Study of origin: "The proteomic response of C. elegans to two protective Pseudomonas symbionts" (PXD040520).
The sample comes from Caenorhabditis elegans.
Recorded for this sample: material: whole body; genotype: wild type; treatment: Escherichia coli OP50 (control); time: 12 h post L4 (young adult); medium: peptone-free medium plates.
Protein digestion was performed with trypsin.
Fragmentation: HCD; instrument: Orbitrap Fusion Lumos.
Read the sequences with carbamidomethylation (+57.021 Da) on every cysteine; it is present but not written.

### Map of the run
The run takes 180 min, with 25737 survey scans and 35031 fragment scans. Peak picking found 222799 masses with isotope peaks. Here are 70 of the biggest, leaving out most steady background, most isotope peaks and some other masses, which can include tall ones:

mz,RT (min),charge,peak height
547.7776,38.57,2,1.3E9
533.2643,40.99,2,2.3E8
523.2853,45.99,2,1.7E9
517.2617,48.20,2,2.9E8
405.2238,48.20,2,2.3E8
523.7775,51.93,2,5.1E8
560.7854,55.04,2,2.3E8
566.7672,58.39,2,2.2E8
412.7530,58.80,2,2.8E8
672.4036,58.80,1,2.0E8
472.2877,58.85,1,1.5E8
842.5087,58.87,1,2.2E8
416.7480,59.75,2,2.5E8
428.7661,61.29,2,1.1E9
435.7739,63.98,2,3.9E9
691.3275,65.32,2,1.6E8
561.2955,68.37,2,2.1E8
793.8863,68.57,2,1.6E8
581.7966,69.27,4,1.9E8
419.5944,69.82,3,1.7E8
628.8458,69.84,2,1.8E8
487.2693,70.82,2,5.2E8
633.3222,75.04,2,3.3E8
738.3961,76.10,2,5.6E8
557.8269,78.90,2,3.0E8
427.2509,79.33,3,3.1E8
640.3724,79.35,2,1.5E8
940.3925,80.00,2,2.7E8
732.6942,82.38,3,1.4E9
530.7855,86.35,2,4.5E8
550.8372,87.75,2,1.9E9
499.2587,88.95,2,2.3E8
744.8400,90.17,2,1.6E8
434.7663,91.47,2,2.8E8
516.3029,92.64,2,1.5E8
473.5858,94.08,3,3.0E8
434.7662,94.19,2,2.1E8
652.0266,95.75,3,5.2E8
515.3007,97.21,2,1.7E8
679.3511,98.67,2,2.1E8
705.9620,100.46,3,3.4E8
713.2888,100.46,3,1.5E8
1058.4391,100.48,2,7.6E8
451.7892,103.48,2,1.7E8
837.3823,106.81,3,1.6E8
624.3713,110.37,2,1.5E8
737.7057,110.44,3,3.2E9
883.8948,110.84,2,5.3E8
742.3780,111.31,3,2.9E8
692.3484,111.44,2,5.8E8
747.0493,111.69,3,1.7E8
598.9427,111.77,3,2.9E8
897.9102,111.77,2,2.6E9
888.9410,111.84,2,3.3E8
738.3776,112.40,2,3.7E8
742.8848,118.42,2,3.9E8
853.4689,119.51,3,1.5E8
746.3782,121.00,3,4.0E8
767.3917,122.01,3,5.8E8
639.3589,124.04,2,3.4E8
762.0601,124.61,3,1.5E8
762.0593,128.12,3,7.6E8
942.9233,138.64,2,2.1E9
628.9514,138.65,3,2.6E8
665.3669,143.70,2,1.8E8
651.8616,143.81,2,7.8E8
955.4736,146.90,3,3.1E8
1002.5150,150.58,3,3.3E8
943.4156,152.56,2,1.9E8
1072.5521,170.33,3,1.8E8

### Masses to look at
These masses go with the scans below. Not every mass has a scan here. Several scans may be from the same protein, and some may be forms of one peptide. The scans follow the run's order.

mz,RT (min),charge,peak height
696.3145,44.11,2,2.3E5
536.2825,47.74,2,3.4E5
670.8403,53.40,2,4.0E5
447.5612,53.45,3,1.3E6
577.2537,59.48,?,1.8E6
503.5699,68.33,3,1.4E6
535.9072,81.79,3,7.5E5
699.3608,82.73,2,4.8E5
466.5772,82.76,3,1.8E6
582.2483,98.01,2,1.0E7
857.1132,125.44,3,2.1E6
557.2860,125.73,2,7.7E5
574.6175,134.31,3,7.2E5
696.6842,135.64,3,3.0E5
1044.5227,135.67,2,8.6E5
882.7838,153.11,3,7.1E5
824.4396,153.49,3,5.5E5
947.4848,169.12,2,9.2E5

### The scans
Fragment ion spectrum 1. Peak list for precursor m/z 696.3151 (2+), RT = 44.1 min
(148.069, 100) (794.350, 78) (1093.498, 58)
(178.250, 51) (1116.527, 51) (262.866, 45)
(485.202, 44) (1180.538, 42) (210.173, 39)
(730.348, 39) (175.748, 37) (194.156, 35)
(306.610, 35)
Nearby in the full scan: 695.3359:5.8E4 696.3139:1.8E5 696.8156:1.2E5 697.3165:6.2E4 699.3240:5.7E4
Peak assignments: 794.350: y7 | 1093.498: y10 | 1180.538: y11 | 485.202: b5 | 730.348: y7-CH4SO | 1116.527: y11-CH4SO
Best match: NPSGELSAAM[Oxidation]QDR
Certainty: probable, 90%
Source protein: NADH dehydrogenase [ubiquinone] 1 alpha subcomplex subunit 10, mitochondrial (nuo-4, Q21233)

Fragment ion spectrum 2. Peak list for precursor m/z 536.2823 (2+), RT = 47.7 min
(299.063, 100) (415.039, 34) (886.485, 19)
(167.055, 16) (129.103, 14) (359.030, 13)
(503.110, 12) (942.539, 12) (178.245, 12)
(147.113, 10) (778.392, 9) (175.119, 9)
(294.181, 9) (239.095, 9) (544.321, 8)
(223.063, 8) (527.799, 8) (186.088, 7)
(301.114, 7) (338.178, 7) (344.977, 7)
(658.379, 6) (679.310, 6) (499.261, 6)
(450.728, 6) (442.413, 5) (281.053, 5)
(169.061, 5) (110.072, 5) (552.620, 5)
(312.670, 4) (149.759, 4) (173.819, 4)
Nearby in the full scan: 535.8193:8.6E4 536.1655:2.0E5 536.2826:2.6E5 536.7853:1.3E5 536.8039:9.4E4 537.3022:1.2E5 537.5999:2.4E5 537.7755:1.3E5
Peak assignments: 147.113: y1 | 294.181: y2 | 658.379: y5 | 886.485: y7 | 186.088: b2 | 301.114: b3 | 679.310: b6 | 778.392: b7 | 129.103: y1-H2O | 499.261: y8-NH3 2+ | 169.061: b2-NH3 | 110.072: H immonium
Best match: GQDLHQVFK
Certainty: secure, 99%
Source protein: DNA topoisomerase 2 top-2 (top-2, Q23670) (or a close relative)

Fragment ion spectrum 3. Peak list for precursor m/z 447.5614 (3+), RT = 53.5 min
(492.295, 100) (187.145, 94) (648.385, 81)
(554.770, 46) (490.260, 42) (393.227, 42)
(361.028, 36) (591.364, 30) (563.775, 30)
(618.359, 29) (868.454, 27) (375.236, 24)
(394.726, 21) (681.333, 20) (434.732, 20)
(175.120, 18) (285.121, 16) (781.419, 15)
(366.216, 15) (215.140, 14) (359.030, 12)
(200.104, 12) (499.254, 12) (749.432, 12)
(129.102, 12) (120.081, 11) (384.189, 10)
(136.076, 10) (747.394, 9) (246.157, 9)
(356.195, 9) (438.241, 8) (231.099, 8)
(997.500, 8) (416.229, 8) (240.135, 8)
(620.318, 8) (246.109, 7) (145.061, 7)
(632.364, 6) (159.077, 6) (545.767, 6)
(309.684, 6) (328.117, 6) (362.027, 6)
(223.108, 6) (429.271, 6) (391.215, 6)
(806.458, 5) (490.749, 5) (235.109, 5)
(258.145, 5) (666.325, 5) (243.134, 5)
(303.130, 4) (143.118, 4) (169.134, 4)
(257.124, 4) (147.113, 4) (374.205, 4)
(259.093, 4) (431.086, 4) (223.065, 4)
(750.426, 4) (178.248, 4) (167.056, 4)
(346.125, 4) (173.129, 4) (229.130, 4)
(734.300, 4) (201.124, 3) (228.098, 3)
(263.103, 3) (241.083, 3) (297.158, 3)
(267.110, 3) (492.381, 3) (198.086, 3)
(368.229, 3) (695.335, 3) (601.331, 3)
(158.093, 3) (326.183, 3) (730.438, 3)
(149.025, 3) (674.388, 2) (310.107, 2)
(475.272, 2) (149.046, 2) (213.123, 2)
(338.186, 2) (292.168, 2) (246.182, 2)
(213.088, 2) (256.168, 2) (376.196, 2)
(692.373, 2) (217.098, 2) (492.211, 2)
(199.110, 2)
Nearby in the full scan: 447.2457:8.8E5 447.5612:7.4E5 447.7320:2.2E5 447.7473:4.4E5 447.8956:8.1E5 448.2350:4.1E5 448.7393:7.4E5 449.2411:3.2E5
Peak assignments: 175.120: y1 | 375.236: y3 | 490.260: y4 | 618.359: y5 | 309.684: y5 2+ | 781.419: y6 | 391.215: y6 2+ | 868.454: y7 | 434.732: y7 2+ | 997.500: y8 | 499.254: y8 2+ | 563.775: y9 2+ | 620.318: y10 2+ | 215.140: b2 | 158.093: y1-NH3 | 601.331: y5-NH3 | 554.770: y9-H2O 2+ | 187.145: a2 | 328.117: int(EES-H2O) | 346.125: int(EES) | 136.076: Y immonium
Best match: TIEESYKDSLR
Certainty: secure, 99%
Source protein: NADH dehydrogenase [ubiquinone] 1 alpha subcomplex subunit 10, mitochondrial (nuo-4, Q21233)

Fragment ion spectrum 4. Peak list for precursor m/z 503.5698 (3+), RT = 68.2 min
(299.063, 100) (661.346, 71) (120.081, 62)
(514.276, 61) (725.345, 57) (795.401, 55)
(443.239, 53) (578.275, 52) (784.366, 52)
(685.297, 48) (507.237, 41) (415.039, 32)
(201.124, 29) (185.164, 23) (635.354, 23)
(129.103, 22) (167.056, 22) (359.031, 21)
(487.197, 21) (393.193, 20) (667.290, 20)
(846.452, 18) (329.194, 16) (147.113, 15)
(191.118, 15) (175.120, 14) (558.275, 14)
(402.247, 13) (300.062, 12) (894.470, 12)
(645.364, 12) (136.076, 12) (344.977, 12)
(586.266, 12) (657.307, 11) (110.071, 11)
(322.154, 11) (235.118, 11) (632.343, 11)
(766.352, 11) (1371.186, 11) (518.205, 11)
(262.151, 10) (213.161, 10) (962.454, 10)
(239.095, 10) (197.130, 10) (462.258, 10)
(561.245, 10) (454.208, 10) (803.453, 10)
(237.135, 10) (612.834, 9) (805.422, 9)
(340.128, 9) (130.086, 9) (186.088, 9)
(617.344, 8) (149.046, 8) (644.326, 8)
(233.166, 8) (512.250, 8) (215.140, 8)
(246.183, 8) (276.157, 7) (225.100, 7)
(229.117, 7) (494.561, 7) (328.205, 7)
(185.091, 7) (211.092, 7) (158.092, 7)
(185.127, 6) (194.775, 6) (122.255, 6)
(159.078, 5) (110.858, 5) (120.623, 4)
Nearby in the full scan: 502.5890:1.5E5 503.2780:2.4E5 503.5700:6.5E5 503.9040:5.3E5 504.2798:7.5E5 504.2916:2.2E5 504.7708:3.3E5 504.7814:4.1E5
Peak assignments: 175.120: y1 | 322.154: y2 | 393.193: y3 | 507.237: y4 | 578.275: y5 | 725.345: y6 | 685.297: b6 | 784.366: b7 | 158.092: y1-NH3 | 329.194: y3-CH4SO | 443.239: y4-CH4SO | 514.276: y5-CH4SO | 561.245: y5-NH3 | 661.346: y6-CH4SO | 667.290: b6-H2O | 766.352: b7-H2O | 657.307: a6 | 340.128: int(HSD) | 487.197: int(HSDF) | 110.071: H immonium | 120.081: F immonium
Best match: TPHSDFVFANAM[Oxidation]R
Certainty: secure, 99%
Source protein: NADH dehydrogenase [ubiquinone] 1 alpha subcomplex subunit 10, mitochondrial (nuo-4, Q21233)

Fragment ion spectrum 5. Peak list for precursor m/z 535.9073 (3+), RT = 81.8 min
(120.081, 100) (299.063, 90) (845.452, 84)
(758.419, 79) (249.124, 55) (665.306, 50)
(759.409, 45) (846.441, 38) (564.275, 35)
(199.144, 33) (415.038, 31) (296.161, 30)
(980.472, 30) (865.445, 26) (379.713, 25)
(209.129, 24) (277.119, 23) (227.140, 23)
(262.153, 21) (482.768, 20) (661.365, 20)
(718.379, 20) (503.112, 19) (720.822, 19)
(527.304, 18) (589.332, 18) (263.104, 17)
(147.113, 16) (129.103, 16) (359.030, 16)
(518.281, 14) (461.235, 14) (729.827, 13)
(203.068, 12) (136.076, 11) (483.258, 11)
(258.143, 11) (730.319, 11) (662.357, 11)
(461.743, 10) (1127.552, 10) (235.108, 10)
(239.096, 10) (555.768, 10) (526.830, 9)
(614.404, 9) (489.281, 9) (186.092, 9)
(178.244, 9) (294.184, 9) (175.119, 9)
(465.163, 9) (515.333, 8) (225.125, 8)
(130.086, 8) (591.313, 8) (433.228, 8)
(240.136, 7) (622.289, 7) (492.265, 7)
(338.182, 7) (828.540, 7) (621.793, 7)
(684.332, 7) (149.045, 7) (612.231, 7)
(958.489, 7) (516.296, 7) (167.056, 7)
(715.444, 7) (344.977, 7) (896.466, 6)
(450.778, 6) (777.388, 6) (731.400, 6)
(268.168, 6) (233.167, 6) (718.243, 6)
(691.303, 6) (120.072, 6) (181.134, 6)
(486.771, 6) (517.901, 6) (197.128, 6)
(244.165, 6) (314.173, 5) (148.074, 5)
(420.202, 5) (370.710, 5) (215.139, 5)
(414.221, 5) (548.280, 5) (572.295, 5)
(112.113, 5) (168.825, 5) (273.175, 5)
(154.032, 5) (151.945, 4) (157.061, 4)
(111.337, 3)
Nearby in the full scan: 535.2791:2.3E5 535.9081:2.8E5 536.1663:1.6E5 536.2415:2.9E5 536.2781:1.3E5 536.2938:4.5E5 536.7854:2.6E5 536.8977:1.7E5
Peak assignments: 147.113: y1 | 461.235: y4 | 589.332: y5 | 718.379: y6 | 865.445: y7 | 433.228: y7 2+ | 980.472: y8 | 1127.552: y9 | 564.275: y9 2+ | 621.793: y10 2+ | 665.306: y11 2+ | 729.827: y12 2+ | 277.119: b2 | 730.319: b12 2+ | 129.103: y1-H2O | 130.086: y1-NH3 | 258.143: y2-H2O | 555.768: y9-NH3 2+ | 720.822: y12-H2O 2+ | 249.124: a2 | 465.163: int(SDFD) | 120.081: F immonium
Best match: FESDFDFEKANEK
Certainty: secure, 99%
Source protein: Protein LSM14 homolog car-1 (car-1, Q9XW17)

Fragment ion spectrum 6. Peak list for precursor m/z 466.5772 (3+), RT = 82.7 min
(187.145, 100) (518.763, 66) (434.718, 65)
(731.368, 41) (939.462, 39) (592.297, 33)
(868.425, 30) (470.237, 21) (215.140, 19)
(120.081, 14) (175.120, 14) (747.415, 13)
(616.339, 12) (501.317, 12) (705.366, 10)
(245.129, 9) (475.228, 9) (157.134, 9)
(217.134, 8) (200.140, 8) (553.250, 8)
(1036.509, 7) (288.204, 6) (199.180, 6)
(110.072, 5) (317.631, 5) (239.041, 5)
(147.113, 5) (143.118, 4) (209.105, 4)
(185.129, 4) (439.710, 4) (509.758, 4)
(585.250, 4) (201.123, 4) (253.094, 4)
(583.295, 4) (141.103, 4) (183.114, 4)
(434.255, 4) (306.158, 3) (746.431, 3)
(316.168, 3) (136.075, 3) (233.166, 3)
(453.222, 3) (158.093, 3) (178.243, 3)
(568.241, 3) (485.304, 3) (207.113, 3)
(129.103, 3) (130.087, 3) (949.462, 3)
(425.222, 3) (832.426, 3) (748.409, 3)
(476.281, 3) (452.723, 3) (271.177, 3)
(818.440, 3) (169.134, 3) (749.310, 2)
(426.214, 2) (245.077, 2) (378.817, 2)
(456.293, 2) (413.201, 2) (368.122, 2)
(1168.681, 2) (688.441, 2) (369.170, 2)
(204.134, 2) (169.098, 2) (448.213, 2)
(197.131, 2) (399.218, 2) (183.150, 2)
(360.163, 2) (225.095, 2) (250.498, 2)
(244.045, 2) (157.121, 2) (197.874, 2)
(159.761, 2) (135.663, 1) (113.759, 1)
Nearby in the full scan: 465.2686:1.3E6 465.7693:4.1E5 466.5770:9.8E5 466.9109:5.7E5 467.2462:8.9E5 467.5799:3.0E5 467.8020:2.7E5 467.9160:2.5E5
Peak assignments: 175.120: y1 | 288.204: y2 | 501.317: y4 | 616.339: y5 | 731.368: y6 | 868.425: y7 | 434.718: y7 2+ | 939.462: y8 | 470.237: y8 2+ | 1036.509: y9 | 518.763: y9 2+ | 592.297: y10 2+ | 215.140: b2 | 158.093: y1-NH3 | 271.177: y2-NH3 | 509.758: y9-H2O 2+ | 583.295: y10-H2O 2+ | 197.131: b2-H2O | 187.145: a2 | 141.103: int(PA-CO) | 169.098: int(PA) | 209.105: int(AH) | 217.134: int(FP-CO) | 245.129: int(FP) | 253.094: int(HD) | 306.158: int(PAH) | 316.168: int(FPA) | 368.122: int(HDD) | 453.222: int(FPAH) | 110.072: H immonium | 120.081: F immonium
Best match: TLFPAHDDNVLR
Certainty: secure, 99%
Source protein: DNA topoisomerase 2 top-2 (top-2, Q23670) (or a close relative)

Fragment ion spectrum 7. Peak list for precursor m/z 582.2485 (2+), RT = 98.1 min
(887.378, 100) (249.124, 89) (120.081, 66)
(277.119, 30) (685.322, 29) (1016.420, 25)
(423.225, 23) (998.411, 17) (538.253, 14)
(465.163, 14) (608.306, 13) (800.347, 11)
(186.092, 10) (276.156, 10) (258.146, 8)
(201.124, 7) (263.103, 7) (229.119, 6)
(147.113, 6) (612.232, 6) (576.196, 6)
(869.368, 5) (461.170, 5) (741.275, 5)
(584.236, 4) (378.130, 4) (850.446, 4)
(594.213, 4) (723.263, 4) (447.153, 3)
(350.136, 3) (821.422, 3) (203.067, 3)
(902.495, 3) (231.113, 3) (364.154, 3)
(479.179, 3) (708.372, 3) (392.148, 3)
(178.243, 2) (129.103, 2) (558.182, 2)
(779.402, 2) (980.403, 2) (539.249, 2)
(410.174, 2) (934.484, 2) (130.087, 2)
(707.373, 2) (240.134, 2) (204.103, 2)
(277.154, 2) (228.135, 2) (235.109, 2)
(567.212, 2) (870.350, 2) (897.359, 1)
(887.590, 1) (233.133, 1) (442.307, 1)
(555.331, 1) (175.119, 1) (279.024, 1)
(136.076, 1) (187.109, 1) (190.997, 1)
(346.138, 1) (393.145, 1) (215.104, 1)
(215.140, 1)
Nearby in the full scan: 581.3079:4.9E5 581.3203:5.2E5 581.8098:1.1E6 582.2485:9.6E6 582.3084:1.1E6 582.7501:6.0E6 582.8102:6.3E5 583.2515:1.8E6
Against scan 5, this peptide measures about 442.22 Da lighter. The peaks in common include scan 5's b2 and y1. Moved by the same mass: that scan's y6 to 276.156 (y2 here), y7 to 423.225 (y3 here), y8 to 538.253 (y4 here), y9 to 685.322 (y5 here).
Peak assignments: 147.113: y1 | 276.156: y2 | 423.225: y3 | 538.253: y4 | 685.322: y5 | 800.347: y6 | 887.378: y7 | 1016.420: y8 | 277.119: b2 | 364.154: b3 | 479.179: b4 | 741.275: b6 | 129.103: y1-H2O | 130.087: y1-NH3 | 258.146: y2-H2O | 869.368: y7-H2O | 870.350: y7-NH3 | 998.411: y8-H2O | 346.138: b3-H2O | 461.170: b4-H2O | 723.263: b6-H2O | 249.124: a2 | 203.067: int(SD) | 235.109: int(DF-CO) | 263.103: int(DF) | 350.136: int(SDF) | 378.130: int(DFD) | 392.148: int(DFE) | 410.174: int(FDF) | 465.163: int(SDFD) | 120.081: F immonium
Best match: FESDFDFEK
Certainty: secure, 99%
Source protein: Protein LSM14 homolog car-1 (car-1, Q9XW17)

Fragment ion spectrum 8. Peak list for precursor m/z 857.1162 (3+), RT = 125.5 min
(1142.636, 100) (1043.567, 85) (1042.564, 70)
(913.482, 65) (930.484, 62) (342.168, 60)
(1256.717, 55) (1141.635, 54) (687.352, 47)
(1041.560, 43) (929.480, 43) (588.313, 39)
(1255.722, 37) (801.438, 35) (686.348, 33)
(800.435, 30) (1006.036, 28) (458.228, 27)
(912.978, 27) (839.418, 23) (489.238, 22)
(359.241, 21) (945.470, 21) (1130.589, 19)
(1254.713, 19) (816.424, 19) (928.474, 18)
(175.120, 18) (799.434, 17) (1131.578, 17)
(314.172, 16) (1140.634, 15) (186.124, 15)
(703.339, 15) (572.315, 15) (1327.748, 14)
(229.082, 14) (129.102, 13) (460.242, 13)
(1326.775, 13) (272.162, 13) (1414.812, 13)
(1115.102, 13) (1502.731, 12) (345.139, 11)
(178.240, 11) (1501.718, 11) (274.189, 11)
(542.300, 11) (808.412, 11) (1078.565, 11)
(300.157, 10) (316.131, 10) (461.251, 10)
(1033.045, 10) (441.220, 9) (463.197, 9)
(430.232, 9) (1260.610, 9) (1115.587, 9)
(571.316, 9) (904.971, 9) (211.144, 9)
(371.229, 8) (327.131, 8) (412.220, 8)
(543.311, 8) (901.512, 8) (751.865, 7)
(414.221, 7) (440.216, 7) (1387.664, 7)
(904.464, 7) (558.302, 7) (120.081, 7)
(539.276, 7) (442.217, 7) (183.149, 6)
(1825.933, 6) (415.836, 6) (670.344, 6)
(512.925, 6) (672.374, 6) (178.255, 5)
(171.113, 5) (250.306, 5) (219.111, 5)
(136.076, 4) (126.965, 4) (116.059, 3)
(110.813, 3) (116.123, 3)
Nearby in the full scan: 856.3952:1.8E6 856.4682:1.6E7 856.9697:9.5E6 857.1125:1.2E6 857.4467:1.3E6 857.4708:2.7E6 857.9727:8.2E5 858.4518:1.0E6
Peak assignments: 175.120: y1 | 359.241: y3 | 588.313: y6 | 703.339: y7 | 816.424: y8 | 945.470: y9 | 1130.589: y11 | 1501.718: y14 | 912.978: y17 2+ | 229.082: b2 | 342.168: b3 | 489.238: b4 | 904.464: y17-NH3 2+ | 314.172: a3 | 120.081: F immonium | 904.971: y17-NH3 2+ isotope | 1502.731: y14 isotope
Best match: [Acetyl]-ADLFAGKPLINQEGKELDGGDALR
Certainty: secure, 99%
Source protein: Thioredoxin domain-containing protein (C35B1.5, O45060)
Another precursor seems to contribute: LGESAIVIELPEGEVR (2+, m/z 855.97): 171.113: b2 | 274.189: y2 | 300.157: b3 | 458.228: b5 | 686.348: y6 | 799.434: y7 | 928.474: y8 | 1041.560: y9 | 1140.634: y10

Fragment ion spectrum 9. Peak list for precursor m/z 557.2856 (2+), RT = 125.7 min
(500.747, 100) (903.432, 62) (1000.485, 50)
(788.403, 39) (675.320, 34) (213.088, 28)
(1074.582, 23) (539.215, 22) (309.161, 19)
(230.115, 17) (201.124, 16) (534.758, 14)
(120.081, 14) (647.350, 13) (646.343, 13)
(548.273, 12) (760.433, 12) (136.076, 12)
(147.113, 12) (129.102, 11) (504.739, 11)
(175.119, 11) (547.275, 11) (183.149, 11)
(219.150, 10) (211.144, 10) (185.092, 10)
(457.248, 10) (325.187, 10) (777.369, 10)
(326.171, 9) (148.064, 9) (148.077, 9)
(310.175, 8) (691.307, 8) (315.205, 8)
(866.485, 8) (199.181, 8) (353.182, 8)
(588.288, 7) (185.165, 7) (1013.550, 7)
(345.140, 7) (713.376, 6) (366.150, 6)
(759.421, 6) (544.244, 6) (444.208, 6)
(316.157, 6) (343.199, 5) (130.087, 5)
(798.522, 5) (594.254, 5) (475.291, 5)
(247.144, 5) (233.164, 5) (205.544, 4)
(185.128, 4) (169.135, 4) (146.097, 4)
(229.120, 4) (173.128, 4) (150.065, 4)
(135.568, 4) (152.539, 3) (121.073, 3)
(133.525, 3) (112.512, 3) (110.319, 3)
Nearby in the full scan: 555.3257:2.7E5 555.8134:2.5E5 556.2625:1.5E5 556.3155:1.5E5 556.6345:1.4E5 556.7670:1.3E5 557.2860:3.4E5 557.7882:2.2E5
Peak assignments: 147.113: y1 | 310.175: y2 | 457.248: y3 | 588.288: y4 | 675.320: y5 | 788.403: y6 | 903.432: y7 | 1000.485: y8 | 500.747: y8 2+ | 211.144: b2 | 326.171: b3 | 129.102: y1-H2O | 130.087: y1-NH3 | 183.149: a2 | 173.128: int(IS-CO) | 185.092: int(PD-CO) | 201.124: int(IS) | 213.088: int(PD) | 229.120: int(DI) | 366.150: int(SMF) | 544.244: int(PDISM) | 120.081: F immonium | 136.076: Y immonium
Best match: LPDISMFYK
Certainty: secure, 99%
Source protein: NADH dehydrogenase [ubiquinone] 1 alpha subcomplex subunit 10, mitochondrial (nuo-4, Q21233)

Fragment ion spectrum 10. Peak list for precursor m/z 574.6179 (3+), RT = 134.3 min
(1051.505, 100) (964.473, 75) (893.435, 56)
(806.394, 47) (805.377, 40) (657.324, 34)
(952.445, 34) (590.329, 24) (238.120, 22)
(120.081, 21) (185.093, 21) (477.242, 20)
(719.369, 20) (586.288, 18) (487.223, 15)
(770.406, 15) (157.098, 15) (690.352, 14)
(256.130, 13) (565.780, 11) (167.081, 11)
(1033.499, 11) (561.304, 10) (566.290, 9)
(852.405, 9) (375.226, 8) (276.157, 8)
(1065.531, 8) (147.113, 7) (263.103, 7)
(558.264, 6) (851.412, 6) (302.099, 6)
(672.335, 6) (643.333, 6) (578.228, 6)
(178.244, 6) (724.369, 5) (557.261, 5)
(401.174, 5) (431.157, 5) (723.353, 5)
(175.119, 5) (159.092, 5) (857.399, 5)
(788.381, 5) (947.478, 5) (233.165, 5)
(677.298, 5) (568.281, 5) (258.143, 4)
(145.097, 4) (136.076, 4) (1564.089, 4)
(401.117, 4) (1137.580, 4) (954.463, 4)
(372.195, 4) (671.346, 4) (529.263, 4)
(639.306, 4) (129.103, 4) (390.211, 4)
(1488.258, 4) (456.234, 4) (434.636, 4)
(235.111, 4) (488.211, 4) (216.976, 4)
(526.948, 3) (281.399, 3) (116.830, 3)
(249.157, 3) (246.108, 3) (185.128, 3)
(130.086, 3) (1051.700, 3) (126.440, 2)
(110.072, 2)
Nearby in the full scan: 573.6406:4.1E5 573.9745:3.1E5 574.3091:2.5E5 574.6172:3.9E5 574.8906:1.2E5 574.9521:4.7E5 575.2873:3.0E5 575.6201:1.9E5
Peak assignments: 147.113: y1 | 276.157: y2 | 375.226: y3 | 561.304: y4 | 690.352: y5 | 805.377: y6 | 952.445: y7 | 1065.531: y8 | 487.223: b5 | 586.288: b6 | 657.324: b7 | 770.406: b8 | 788.381: b14 2+ | 129.103: y1-H2O | 130.086: y1-NH3 | 258.143: y2-H2O | 672.335: y5-H2O | 235.111: b5-H2O 2+ | 568.281: b6-H2O | 639.306: b7-H2O | 302.099: int(DDA) | 431.157: int(DEW) | 578.228: int(FDEW) | 120.081: F immonium | 159.092: W immonium
Best match: GKDDAVALFDEWVEK
Certainty: secure, 99%
Source protein: Thioredoxin domain-containing protein (C35B1.5, O45060)

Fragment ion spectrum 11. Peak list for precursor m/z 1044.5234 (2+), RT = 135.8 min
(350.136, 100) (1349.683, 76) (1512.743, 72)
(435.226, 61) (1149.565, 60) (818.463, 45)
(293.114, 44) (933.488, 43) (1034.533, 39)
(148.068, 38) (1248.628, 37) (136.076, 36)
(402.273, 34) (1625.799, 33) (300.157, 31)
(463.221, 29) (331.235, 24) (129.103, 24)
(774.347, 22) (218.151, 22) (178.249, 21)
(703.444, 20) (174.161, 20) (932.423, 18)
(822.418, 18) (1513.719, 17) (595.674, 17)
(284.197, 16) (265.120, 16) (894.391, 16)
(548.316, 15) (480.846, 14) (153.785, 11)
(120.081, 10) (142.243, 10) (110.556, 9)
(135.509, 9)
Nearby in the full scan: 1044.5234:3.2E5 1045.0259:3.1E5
Peak assignments: 218.151: y2 | 331.235: y3 | 402.273: y4 | 703.444: y7 | 818.463: y8 | 933.488: y9 | 1034.533: y10 | 1149.565: y11 | 1248.628: y12 | 1349.683: y13 | 1512.743: y14 | 293.114: b2 | 350.136: b3 | 463.221: b4 | 129.103: y1-H2O | 265.120: a2 | 435.226: a4 | 284.197: int(GIL) | 300.157: int(EGI) | 136.076: Y immonium
Best match: YEGILYTVDTN[Deamidated]DSTIALAK
Certainty: secure, 99%
Source protein: Protein LSM14 homolog car-1 (car-1, Q9XW17)

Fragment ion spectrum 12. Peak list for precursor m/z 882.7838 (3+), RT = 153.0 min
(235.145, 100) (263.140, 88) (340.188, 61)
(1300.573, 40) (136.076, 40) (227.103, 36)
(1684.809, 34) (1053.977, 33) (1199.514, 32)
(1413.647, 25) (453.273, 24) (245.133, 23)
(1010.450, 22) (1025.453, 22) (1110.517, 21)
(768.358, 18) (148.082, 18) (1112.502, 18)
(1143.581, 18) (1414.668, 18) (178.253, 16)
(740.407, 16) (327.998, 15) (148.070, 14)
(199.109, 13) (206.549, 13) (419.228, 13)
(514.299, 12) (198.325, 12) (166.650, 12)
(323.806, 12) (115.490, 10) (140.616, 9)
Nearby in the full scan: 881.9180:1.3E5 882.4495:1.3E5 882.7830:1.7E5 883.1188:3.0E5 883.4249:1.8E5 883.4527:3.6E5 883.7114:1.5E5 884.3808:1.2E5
Peak assignments: 1025.453: y8 | 1112.502: y9 | 1199.514: y10 | 1300.573: y11 | 1413.647: y12 | 1684.809: y15 | 263.140: b2 | 245.133: b2-H2O | 235.145: a2 | 199.109: int(PE-CO) | 227.103: int(PE) | 340.188: int(PEL) | 419.228: int(IFGT) | 453.273: int(PELI) | 136.076: Y immonium
Best match: VYVPELIFGTLLTSSNYNDDEKK isolated at M+1
Certainty: probable, 90%
Source protein: DNA topoisomerase 2 top-2 (top-2, Q23670)

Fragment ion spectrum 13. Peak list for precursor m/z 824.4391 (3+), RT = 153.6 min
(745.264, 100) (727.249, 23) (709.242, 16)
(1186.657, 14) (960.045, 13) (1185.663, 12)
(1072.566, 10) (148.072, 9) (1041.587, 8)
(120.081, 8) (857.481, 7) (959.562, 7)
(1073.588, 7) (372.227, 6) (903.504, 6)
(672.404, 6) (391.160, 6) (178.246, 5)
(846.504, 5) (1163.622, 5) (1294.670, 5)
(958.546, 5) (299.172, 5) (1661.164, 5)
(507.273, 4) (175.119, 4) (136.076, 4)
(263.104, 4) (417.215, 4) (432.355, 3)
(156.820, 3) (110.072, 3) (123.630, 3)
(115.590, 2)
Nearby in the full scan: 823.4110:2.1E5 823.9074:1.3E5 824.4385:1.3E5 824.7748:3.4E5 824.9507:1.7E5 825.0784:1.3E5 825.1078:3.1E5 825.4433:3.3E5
Peak assignments: 175.119: y1 | 672.404: y6 | 857.481: y8 | 958.546: y9 | 1072.566: y10 | 1185.663: y11 | 959.562: y18 2+ | 263.104: b2 | 391.160: b3 | 299.172: int(LNA) | 110.072: H immonium | 120.081: F immonium | 136.076: Y immonium | 1186.657: y11 isotope
Best match: FDQYLNALAHILNTGQGVVLER
Certainty: probable, 90%
Source protein: NADH dehydrogenase [ubiquinone] 1 alpha subcomplex subunit 10, mitochondrial (nuo-4, Q21233)

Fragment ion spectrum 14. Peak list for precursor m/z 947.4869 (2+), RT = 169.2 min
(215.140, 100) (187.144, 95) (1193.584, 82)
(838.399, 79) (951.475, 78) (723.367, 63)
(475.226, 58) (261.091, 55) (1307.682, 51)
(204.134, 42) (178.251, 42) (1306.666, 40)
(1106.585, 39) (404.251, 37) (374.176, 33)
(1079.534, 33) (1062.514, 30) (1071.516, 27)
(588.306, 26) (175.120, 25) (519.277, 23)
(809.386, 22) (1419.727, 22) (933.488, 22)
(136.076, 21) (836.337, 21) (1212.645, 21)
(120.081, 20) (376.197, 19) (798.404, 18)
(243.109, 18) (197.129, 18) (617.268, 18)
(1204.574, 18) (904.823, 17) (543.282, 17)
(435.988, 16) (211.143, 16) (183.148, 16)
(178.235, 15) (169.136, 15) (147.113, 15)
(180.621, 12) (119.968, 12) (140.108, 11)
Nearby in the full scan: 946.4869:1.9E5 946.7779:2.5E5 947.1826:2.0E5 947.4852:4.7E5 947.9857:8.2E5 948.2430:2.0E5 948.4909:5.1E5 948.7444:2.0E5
Peak assignments: 147.113: y1 | 204.134: y2 | 404.251: y4 | 519.277: y5 | 723.367: y7 | 838.399: y8 | 951.475: y9 | 1079.534: y10 | 1193.584: y11 | 1306.666: y12 | 215.140: b2 | 475.226: b4 | 588.306: b5 | 1062.514: y10-NH3 | 197.129: b2-H2O | 798.404: b7-NH3 | 187.144: a2 | 243.109: int(NQ) | 261.091: int(ME) | 374.176: int(LME) | 120.081: F immonium
Best match: TLMELLNQLDGFDSLGK
Certainty: secure, 99%
Source protein: Probable 26S proteasome regulatory subunit 10B (rpt-4, O17071)

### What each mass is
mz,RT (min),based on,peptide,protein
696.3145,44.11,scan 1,NPSGELSAAM[Oxidation]QDR,nuo-4
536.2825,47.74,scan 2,GQDLHQVFK,top-2 (or a close relative)
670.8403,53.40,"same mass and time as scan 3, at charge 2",TIEESYKDSLR,nuo-4
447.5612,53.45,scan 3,TIEESYKDSLR,nuo-4
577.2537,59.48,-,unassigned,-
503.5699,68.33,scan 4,TPHSDFVFANAM[Oxidation]R,nuo-4
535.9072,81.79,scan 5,FESDFDFEKANEK,car-1
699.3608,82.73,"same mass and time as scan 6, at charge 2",TLFPAHDDNVLR,top-2 (or a close relative)
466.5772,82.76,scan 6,TLFPAHDDNVLR,top-2 (or a close relative)
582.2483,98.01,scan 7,FESDFDFEK,car-1
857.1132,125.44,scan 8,[Acetyl]-ADLFAGKPLINQEGKELDGGDALR,C35B1.5
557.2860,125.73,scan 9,LPDISMFYK,nuo-4
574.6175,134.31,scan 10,GKDDAVALFDEWVEK,C35B1.5
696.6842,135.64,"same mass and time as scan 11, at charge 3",YEGILYTVDTN[Deamidated]DSTIALAK,car-1
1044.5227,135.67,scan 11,YEGILYTVDTN[Deamidated]DSTIALAK,car-1
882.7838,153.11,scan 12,VYVPELIFGTLLTSSNYNDDEKK isolated at M+1,top-2
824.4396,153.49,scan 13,FDQYLNALAHILNTGQGVVLER,nuo-4
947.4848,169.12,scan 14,TLMELLNQLDGFDSLGK,rpt-4

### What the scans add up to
- Scans 1, 3, 4, 9 and 13: 5 peptides of NADH dehydrogenase [ubiquinone] 1 alpha subcomplex subunit 10, mitochondrial (nuo-4, Q21233). These scans cover residues 131-152, 158-192 and 256-266 of its 436 residues.
- Scans 2, 6 and 12: 3 peptides of DNA topoisomerase 2 top-2 (top-2, Q23670). These scans cover residues 170-192, 851-862 and 1018-1026 of its 1520 residues. 2 of the peptides could also come from a close relative.
- Scans 5, 7 and 11: 3 peptides of Protein LSM14 homolog car-1 (car-1, Q9XW17). These scans cover residues 22-40 and 186-198 of its 340 residues.
- Scans 8 and 10: 2 peptides of Thioredoxin domain-containing protein (C35B1.5, O45060). These scans cover residues 2-25 and 133-147 of its 151 residues.